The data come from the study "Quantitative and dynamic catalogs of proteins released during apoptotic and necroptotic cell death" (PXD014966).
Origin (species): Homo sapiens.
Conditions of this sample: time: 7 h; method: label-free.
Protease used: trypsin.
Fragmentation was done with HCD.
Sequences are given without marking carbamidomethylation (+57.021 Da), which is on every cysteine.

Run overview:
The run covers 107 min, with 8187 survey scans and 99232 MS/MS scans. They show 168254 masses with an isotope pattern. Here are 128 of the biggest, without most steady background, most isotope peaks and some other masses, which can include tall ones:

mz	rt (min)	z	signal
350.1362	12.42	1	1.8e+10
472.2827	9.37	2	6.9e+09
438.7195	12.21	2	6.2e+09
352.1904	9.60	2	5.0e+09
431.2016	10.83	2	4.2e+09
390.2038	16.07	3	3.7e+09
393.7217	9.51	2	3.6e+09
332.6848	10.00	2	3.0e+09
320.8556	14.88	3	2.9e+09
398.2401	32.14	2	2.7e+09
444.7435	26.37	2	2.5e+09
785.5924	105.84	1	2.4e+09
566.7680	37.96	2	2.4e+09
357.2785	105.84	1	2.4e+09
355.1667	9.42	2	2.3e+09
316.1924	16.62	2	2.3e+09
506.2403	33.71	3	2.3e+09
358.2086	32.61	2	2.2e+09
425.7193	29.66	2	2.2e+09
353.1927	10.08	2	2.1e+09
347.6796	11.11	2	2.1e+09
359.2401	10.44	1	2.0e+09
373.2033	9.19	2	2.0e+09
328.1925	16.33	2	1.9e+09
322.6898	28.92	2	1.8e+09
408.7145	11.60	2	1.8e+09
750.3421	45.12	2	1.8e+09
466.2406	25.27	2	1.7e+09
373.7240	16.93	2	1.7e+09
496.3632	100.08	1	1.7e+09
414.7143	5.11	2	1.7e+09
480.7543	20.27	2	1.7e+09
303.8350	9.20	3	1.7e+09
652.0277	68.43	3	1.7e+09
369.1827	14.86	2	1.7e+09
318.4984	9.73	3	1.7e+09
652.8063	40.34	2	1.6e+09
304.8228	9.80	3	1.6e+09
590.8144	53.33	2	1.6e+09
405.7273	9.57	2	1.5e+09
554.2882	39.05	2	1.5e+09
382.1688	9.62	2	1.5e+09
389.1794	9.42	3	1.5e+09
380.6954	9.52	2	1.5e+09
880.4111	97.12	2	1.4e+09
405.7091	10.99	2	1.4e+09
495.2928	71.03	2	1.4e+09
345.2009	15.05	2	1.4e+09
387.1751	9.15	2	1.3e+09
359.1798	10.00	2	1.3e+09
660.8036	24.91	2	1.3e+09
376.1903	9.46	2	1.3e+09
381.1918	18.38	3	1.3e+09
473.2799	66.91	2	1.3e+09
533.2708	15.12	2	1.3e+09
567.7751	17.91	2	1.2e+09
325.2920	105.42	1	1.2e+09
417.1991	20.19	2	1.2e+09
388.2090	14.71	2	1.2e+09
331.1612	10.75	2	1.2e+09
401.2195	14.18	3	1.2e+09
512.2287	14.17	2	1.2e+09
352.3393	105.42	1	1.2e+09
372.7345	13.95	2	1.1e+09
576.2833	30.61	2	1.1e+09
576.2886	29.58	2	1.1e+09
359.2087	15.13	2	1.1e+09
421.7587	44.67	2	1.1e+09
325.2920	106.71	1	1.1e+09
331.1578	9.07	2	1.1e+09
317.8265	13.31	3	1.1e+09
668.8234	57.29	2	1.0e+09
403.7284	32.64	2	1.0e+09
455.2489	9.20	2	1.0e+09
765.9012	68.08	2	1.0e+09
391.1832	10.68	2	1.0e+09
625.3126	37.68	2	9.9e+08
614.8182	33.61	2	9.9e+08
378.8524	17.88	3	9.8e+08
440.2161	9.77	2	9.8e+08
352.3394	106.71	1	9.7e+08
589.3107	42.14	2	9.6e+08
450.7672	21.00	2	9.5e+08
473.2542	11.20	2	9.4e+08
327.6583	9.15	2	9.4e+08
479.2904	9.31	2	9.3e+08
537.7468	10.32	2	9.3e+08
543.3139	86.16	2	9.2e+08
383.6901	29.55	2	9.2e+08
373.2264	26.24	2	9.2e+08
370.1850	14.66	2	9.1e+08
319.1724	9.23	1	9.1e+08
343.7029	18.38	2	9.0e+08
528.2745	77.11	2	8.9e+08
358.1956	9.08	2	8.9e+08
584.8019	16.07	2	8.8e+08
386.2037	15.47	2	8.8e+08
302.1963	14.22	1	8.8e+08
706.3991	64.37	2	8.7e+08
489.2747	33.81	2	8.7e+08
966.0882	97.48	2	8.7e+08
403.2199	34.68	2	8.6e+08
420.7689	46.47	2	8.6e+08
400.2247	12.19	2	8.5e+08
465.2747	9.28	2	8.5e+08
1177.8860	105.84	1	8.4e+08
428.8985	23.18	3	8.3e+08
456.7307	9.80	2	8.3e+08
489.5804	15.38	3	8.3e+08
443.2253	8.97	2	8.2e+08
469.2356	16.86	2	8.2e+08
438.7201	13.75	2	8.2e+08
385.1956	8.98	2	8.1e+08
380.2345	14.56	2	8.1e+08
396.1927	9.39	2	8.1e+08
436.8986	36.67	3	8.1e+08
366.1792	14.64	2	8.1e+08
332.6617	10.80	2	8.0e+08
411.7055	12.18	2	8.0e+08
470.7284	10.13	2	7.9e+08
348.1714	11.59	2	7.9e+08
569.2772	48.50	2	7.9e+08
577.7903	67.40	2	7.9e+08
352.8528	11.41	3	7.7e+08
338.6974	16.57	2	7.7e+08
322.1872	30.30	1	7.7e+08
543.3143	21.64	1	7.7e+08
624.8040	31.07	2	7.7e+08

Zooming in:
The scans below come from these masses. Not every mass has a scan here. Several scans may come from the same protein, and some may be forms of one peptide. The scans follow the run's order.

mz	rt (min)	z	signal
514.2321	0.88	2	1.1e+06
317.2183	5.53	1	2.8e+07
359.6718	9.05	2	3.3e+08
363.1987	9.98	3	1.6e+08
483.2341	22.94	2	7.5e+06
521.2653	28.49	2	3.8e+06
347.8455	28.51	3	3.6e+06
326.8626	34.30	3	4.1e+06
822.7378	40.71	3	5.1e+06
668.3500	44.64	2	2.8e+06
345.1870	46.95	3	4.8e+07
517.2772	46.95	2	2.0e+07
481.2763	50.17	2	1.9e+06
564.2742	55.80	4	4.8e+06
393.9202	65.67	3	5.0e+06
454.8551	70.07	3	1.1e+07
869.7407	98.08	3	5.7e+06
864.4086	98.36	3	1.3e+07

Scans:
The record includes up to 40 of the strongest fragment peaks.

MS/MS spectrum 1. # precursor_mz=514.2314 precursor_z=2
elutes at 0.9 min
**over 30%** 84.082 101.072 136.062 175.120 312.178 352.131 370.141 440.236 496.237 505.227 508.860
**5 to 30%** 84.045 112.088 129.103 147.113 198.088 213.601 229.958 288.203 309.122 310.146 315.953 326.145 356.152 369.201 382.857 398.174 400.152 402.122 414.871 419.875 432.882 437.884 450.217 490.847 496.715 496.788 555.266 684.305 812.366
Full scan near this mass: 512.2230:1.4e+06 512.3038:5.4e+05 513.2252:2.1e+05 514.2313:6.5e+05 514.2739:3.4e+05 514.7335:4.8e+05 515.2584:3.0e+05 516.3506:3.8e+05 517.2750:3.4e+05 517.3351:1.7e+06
Top hit: QSQEDQHR
Confidence: confident
Fragment annotation: 84.045 (E-H2O immonium), 101.072 (a1), 112.088 (R-NH3 immonium), 175.120 (y1), 198.088 (b2-H2O), 312.178 (y2), 326.145 (b3-H2O), 398.174 (y6-NH3²⁺), 440.236 (y3), 505.227 (precursor-H2O²⁺), 555.266 (y4), 684.305 (y5), 812.366 (y6)

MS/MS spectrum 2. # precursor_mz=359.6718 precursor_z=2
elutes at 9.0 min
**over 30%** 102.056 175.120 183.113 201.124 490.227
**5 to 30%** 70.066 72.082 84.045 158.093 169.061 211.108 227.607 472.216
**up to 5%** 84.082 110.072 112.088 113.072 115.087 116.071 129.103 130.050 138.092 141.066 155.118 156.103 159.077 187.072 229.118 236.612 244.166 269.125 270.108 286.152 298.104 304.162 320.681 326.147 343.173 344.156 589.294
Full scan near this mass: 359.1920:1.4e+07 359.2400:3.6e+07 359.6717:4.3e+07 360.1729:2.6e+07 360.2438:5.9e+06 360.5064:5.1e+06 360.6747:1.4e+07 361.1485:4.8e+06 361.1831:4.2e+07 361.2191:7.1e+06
Top hit: EGAGEQK
Confidence: possible
Fragment annotation: 84.045 (E-H2O immonium), 84.082 (K-NH3 immonium), 102.056 (a1), 129.103 (y1-H2O), 159.077 (a2), 169.061 (b2-H2O), 187.072 (b2), 589.294 (y6)

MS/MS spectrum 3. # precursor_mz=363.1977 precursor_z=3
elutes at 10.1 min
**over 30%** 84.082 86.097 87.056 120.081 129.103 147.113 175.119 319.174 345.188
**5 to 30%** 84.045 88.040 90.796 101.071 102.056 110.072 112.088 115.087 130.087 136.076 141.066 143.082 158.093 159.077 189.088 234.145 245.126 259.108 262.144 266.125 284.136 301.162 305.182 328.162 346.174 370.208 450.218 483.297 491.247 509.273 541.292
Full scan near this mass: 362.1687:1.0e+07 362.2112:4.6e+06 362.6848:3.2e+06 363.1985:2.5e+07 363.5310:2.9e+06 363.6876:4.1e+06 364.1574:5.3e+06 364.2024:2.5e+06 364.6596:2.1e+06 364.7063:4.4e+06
Top hit: KPSGLNGEASK
Confidence: confident
Fragment annotation: 84.045 (E-H2O immonium), 84.082 (K-NH3 immonium), 86.097 (L/I immonium), 87.056 (N immonium), 102.056 (E immonium), 129.103 (y1-H2O), 130.087 (y1-NH3), 147.113 (y1), 234.145 (y2), 305.182 (y3), 319.174 (b7-NH3²⁺), 370.208 (b4), 483.297 (b5), 491.247 (y5)

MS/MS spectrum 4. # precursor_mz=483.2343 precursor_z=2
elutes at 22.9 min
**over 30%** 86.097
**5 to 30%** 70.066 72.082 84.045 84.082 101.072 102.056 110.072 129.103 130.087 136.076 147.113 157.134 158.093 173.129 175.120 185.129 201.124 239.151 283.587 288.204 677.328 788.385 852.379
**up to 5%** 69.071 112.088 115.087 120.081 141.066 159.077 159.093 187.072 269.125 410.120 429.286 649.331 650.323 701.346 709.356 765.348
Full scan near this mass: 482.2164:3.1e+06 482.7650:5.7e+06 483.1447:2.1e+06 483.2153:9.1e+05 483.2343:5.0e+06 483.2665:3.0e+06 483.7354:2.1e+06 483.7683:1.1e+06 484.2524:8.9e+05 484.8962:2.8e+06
Top hit: ISDDLM(ox)QK
Confidence: confident
Fragment annotation: 84.045 (Q-NH3 immonium), 84.082 (K-NH3 immonium), 86.097 (L/I immonium), 101.072 (Q immonium), 129.103 (y1-H2O), 130.087 (y1-NH3), 147.113 (y1), 173.129 (a2), 201.124 (b2), 650.323 (y5), 701.346 (y6-CH4SO), 765.348 (y6), 788.385 (y7-CH4SO), 852.379 (y7)

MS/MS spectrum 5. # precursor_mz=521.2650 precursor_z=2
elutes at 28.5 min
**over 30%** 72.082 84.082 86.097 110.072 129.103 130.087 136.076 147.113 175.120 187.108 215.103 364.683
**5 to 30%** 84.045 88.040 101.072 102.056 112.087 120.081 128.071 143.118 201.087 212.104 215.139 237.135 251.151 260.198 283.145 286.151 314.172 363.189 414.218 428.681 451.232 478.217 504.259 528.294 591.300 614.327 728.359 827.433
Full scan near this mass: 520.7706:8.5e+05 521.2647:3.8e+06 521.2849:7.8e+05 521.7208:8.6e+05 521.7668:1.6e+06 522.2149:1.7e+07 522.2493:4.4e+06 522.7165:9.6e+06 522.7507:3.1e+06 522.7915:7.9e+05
Top hit: DVVHLDSEK
Confidence: confident
Fragment annotation: 72.082 (V immonium), 84.045 (E-H2O immonium), 84.082 (K-NH3 immonium), 86.097 (L/I immonium), 88.040 (a1), 102.056 (E immonium), 110.072 (H immonium), 129.103 (y1-H2O), 130.087 (y1-NH3), 147.113 (y1), 187.108 (a2), 215.103 (b2), 237.135 (int VH), 251.151 (int HL), 314.172 (b3), 363.189 (y3), 364.683 (y6²⁺), 414.218 (y7²⁺), 451.232 (b4), 478.217 (y4), 591.300 (y5), 728.359 (y6), 827.433 (y7)

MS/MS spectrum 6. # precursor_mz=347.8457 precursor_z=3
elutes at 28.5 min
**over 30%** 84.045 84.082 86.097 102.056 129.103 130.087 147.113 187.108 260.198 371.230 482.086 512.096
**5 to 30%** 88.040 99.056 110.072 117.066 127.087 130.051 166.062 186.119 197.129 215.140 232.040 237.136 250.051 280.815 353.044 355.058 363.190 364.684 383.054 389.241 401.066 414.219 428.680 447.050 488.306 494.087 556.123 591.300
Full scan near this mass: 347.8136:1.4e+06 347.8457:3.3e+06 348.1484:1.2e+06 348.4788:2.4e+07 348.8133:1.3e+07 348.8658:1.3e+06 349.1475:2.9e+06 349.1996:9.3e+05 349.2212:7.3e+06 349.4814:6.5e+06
Same neutral mass as scan 5, in a different charge state and at about the same time. Recurring here: that scan's y1, y3, y5, y6²⁺ and y7²⁺.
Top hit: DVVHLDSEK
Confidence: confident
Fragment annotation: 84.045 (E-H2O immonium), 84.082 (K-NH3 immonium), 86.097 (L/I immonium), 88.040 (a1), 102.056 (E immonium), 110.072 (H immonium), 129.103 (y1-H2O), 130.087 (y1-NH3), 147.113 (y1), 187.108 (a2), 363.190 (y3), 364.684 (y6²⁺), 414.219 (y7²⁺), 591.300 (y5)

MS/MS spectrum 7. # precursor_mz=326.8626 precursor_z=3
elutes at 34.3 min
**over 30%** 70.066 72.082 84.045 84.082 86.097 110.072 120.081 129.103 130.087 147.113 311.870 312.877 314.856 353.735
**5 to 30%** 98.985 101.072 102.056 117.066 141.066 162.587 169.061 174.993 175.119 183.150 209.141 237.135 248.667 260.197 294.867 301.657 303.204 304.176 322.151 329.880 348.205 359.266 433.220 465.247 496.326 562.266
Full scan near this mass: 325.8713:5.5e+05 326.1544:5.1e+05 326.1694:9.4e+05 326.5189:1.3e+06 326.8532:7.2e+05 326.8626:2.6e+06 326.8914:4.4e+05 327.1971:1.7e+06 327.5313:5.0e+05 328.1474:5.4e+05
Top hit: QGSPIHVLK
Confidence: confident
Fragment annotation: 70.066 (P immonium), 72.082 (V immonium), 84.045 (Q-NH3 immonium), 84.082 (K-NH3 immonium), 86.097 (L/I immonium), 101.072 (a1), 110.072 (H immonium), 129.103 (y1-H2O), 130.087 (y1-NH3), 147.113 (y1), 169.061 (b2-NH3), 209.141 (int HV-CO), 237.135 (int HV), 248.667 (y4²⁺), 260.197 (y2), 301.657 (b6-H2O²⁺), 348.205 (int PIH), 353.735 (y6²⁺), 359.266 (y3), 465.247 (b5-H2O), 496.326 (y4)

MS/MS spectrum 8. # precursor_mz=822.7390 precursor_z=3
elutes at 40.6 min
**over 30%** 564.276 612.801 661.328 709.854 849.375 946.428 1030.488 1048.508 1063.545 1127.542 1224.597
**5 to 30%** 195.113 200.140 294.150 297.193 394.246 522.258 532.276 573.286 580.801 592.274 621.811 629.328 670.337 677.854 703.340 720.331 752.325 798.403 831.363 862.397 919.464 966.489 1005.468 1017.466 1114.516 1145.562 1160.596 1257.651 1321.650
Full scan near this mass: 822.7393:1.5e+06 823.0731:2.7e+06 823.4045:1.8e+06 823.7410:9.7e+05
Top hit: AKPPPGGGEQEPPPPPAPQDVEM(ox)K
Confidence: confident
Fragment annotation: 195.113 (int PP), 200.140 (b2), 294.150 (y2), 297.193 (b3), 394.246 (b4), 522.258 (y4), 532.276 (y10-CH4SO²⁺), 564.276 (y10²⁺), 573.286 (b12²⁺), 580.801 (y11-CH4SO²⁺), 612.801 (y11²⁺), 621.811 (b13²⁺), 629.328 (y12-CH4SO²⁺), 661.328 (y12²⁺), 670.337 (b14²⁺), 677.854 (y13-CH4SO²⁺), 709.854 (y13²⁺), 798.403 (y7-CH4SO), 862.397 (y7), 919.464 (b10), 966.489 (y9-CH4SO), 1030.488 (y9), 1048.508 (b11), 1063.545 (y10-CH4SO), 1127.542 (y10), 1145.562 (b12), 1160.596 (y11-CH4SO), 1224.597 (y11), 1257.651 (y12-CH4SO), 1321.650 (y12)

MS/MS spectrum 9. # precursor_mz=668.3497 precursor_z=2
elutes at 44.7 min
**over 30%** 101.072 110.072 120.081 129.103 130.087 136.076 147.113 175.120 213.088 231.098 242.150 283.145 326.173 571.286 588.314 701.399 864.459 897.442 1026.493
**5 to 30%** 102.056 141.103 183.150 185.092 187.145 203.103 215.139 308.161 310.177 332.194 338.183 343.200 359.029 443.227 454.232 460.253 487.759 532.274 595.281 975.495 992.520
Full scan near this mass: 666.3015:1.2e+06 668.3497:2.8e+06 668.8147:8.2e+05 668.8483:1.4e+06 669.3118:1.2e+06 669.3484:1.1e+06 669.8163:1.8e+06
Top hit: ETLQYLQQNAK
Confidence: confident
Fragment annotation: 101.072 (Q immonium), 102.056 (a1), 129.103 (y1-H2O), 130.087 (y1-NH3), 136.076 (Y immonium), 147.113 (y1), 187.145 (int TL-CO), 203.103 (a2), 213.088 (b2-H2O), 215.139 (int TL), 231.098 (b2), 242.150 (int LQ), 326.173 (b3-H2O), 332.194 (y3), 343.200 (int TLQ), 443.227 (y4-NH3), 454.232 (b4-H2O), 460.253 (y4), 571.286 (y5-NH3), 588.314 (y5), 701.399 (y6), 864.459 (y7), 975.495 (y8-NH3), 992.520 (y8)

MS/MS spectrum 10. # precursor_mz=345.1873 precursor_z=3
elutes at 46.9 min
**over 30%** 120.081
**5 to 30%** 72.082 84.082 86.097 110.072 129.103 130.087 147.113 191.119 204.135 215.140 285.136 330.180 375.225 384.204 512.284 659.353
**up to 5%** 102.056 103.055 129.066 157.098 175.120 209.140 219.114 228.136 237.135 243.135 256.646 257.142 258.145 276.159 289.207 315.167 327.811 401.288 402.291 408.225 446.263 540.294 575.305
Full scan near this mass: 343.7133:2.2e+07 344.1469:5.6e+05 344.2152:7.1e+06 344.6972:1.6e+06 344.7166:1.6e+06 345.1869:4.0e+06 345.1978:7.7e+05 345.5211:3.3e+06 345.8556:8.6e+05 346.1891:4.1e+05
Top hit: FAGVFHVEK
Confidence: confident
Fragment annotation: 72.082 (V immonium), 84.082 (K-NH3 immonium), 102.056 (E immonium), 110.072 (H immonium), 120.081 (F immonium), 129.066 (int AG), 129.103 (y1-H2O), 130.087 (y1-NH3), 147.113 (y1), 157.098 (int GV), 191.119 (a2), 209.140 (int HV-CO), 219.114 (b2), 228.136 (int AGV), 237.135 (int HV), 256.646 (y4²⁺), 257.142 (int FH-CO), 258.145 (y2-H2O), 276.159 (y2), 285.136 (int FH), 330.180 (y5²⁺), 375.225 (y3), 384.204 (int VFH), 408.225 (y7²⁺), 512.284 (y4), 659.353 (y5)

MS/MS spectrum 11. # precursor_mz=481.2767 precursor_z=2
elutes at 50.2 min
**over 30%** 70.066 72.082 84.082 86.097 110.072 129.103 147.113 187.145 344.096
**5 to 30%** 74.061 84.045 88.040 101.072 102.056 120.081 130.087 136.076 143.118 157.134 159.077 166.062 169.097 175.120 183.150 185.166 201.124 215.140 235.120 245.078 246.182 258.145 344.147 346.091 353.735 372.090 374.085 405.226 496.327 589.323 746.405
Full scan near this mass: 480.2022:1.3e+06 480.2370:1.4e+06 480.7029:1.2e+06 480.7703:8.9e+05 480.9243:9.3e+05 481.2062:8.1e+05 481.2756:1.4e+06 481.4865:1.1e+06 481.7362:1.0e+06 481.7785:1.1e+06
Relative to scan 7, this peptide measures about 17.03 Da lighter. Recurring here: that scan's y1, y4 and y6²⁺.
Top hit: (pyro)-QGSPIHVLK
Confidence: likely
Fragment annotation: 70.066 (P immonium), 72.082 (V immonium), 84.045 (a1), 84.082 (K-NH3 immonium), 86.097 (L/I immonium), 101.072 (Q immonium), 110.072 (H immonium), 129.103 (y1-H2O), 130.087 (y1-NH3), 147.113 (y1), 353.735 (y6²⁺), 496.327 (y4)

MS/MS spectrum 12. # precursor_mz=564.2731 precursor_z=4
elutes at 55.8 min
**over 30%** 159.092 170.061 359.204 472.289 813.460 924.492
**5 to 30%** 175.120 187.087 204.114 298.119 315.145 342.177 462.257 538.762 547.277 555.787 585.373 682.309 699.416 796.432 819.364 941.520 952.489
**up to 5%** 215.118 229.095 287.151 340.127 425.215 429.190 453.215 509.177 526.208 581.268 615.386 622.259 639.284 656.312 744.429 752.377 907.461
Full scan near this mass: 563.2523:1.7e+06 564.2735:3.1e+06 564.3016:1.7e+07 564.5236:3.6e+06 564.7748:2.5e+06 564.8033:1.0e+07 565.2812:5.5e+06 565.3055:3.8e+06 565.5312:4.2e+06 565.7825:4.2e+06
Top hit: KVELFHYQDGAFHTEYNR
Confidence: possible
Fragment annotation: 175.120 (y1), 581.268 (y4), 682.309 (y5), 819.364 (y6)
Probably co-isolated: WQNNLLPSR, 2+, precursor 564.30. Ions: 315.145 (b2), 359.204 (y3), 429.190 (b3), 472.289 (y4), 585.373 (y5), 656.312 (b5), 699.416 (y6), 813.460 (y7), 941.520 (y8)

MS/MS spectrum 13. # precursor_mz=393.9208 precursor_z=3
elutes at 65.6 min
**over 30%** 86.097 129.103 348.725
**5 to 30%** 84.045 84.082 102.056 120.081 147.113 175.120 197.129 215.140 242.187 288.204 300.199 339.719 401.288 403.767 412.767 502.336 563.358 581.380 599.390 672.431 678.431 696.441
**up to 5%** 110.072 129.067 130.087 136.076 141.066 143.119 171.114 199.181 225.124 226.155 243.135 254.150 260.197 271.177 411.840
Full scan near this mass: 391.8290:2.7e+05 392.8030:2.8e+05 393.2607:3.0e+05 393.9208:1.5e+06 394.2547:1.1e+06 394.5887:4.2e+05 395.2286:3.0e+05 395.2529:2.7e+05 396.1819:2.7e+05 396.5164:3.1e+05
Top hit: ELIKPPTILR
Confidence: confident
Fragment annotation: 84.045 (E-H2O immonium), 84.082 (K-NH3 immonium), 86.097 (L/I immonium), 102.056 (a1), 175.120 (y1), 215.140 (a2), 225.124 (b2-H2O), 226.155 (int KP), 242.187 (int IK), 243.135 (b2), 271.177 (y2-NH3), 288.204 (y2), 300.199 (y5²⁺), 348.725 (y6²⁺), 401.288 (y3), 403.767 (y7-H2O²⁺), 502.336 (y4), 563.358 (b5-H2O), 581.380 (y5-H2O), 599.390 (y5), 696.441 (y6)

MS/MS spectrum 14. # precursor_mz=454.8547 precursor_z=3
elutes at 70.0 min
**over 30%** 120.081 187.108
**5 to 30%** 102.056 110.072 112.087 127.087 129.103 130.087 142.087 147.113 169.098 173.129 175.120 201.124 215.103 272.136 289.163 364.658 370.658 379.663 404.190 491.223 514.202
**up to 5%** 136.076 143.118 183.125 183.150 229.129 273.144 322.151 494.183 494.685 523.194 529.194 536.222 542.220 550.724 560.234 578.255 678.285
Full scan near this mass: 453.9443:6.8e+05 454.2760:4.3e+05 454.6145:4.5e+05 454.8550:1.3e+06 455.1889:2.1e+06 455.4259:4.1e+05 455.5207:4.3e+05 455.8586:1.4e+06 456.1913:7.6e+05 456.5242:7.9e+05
Top hit: unassigned

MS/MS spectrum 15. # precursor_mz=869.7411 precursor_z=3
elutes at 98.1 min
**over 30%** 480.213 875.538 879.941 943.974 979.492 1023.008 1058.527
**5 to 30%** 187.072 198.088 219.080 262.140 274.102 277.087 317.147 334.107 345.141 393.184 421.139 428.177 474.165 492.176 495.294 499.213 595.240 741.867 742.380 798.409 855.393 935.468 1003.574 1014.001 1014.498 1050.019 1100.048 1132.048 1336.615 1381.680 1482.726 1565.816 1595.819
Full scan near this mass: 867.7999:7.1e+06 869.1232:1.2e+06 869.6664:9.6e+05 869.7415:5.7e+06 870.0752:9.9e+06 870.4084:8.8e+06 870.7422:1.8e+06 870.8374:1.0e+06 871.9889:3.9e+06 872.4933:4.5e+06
Top hit: ASGEM(ox)ASAQYITAALRDLFDSMDK
Confidence: confident
Fragment annotation: 187.072 (int GE), 198.088 (b3-H2O), 219.080 (int M(ox)A), 262.140 (y2), 274.102 (int SGE), 277.087 (int EM(ox)), 317.147 (a4), 334.107 (int GEM(ox)), 345.141 (b4), 393.184 (y3), 421.139 (int SGEM(ox)), 428.177 (b5-CH4SO), 474.165 (b5-H2O), 480.213 (y4), 492.176 (b5), 499.213 (b6-CH4SO), 595.240 (y5), 741.867 (y13²⁺), 798.409 (y14²⁺), 855.393 (y7), 879.941 (y15²⁺), 935.468 (y16-NH3²⁺), 943.974 (y16²⁺), 979.492 (y17²⁺), 1014.001 (y18-H2O²⁺), 1014.498 (y18-NH3²⁺), 1023.008 (y18²⁺), 1050.019 (y19-NH3²⁺), 1058.527 (y19²⁺), 1100.048 (y20-CH4SO²⁺), 1132.048 (y20²⁺), 1381.680 (y12), 1482.726 (y13), 1595.819 (y14)

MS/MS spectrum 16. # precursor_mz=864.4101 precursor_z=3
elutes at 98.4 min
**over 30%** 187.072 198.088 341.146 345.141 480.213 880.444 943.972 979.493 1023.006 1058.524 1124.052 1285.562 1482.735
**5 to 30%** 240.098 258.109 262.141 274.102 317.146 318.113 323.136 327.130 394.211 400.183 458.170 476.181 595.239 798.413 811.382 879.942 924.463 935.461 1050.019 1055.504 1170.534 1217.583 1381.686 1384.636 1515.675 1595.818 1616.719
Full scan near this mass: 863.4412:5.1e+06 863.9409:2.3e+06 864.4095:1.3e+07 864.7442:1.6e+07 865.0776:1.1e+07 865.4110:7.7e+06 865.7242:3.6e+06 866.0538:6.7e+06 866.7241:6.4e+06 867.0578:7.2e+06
Against scan 15, the neutral mass is about 15.99 Da lighter. Shared peaks include that scan's y13, y14, y14²⁺, y15²⁺, y16²⁺, y17²⁺, y18²⁺ and y19²⁺. Moved by the same mass, divided by the ion's charge: scan 15's b5 to 476.181, y20²⁺ to 1124.052.
Top hit: ASGEMASAQYITAALRDLFDSMDK
Confidence: confident
Fragment annotation: 187.072 (int GE), 198.088 (b3-H2O), 262.141 (y2), 274.102 (int SGE), 317.146 (a4), 318.113 (int GEM), 327.130 (b4-H2O), 345.141 (b4), 458.170 (b5-H2O), 476.181 (b5), 480.213 (y4), 595.239 (y5), 798.413 (y14²⁺), 879.942 (y15²⁺), 880.444 (y15²⁺+i), 935.461 (y16-NH3²⁺), 943.972 (y16²⁺), 979.493 (y17²⁺), 1023.006 (y18²⁺), 1050.019 (y19-NH3²⁺), 1058.524 (y19²⁺), 1124.052 (y20²⁺), 1381.686 (y12), 1482.735 (y13), 1595.818 (y14)

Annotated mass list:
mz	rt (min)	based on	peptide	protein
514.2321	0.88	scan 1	QSQEDQHR	NGDN
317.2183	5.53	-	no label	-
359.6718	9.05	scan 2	EGAGEQK (uncertain)	-
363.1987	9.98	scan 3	KPSGLNGEASK	CD44
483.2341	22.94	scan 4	ISDDLM(ox)QK	PSMD3
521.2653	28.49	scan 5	DVVHLDSEK	PDIA5
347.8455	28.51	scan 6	DVVHLDSEK	PDIA5
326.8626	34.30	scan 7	QGSPIHVLK	AAMP
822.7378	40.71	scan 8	AKPPPGGGEQEPPPPPAPQDVEM(ox)K	PSMD3
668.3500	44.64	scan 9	ETLQYLQQNAK	TUBGCP2
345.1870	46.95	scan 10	FAGVFHVEK	CD44
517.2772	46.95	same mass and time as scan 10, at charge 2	FAGVFHVEK	CD44
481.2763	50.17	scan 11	(pyro)-QGSPIHVLK (uncertain)	AAMP, if the peptide is right
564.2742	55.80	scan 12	KVELFHYQDGAFHTEYNR (uncertain)	PDIA5, if the peptide is right
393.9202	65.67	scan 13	ELIKPPTILR	AP3M1 (or a close relative)
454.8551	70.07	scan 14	no label	-
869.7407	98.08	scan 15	ASGEM(ox)ASAQYITAALRDLFDSMDK	USP14
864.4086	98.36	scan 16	ASGEMASAQYITAALRDLFDSMDK	USP14

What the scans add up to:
- Scans 3 and 10: 2 peptides of CD44 antigen (CD44, P16070). These scans cover residues 30-38 and 695-705 of its 742 residues.
- Scans 4 and 8: 2 peptides of 26S proteasome non-ATPase regulatory subunit 3 (PSMD3, O43242). These scans cover residues 15-38 and 187-194 of its 534 residues.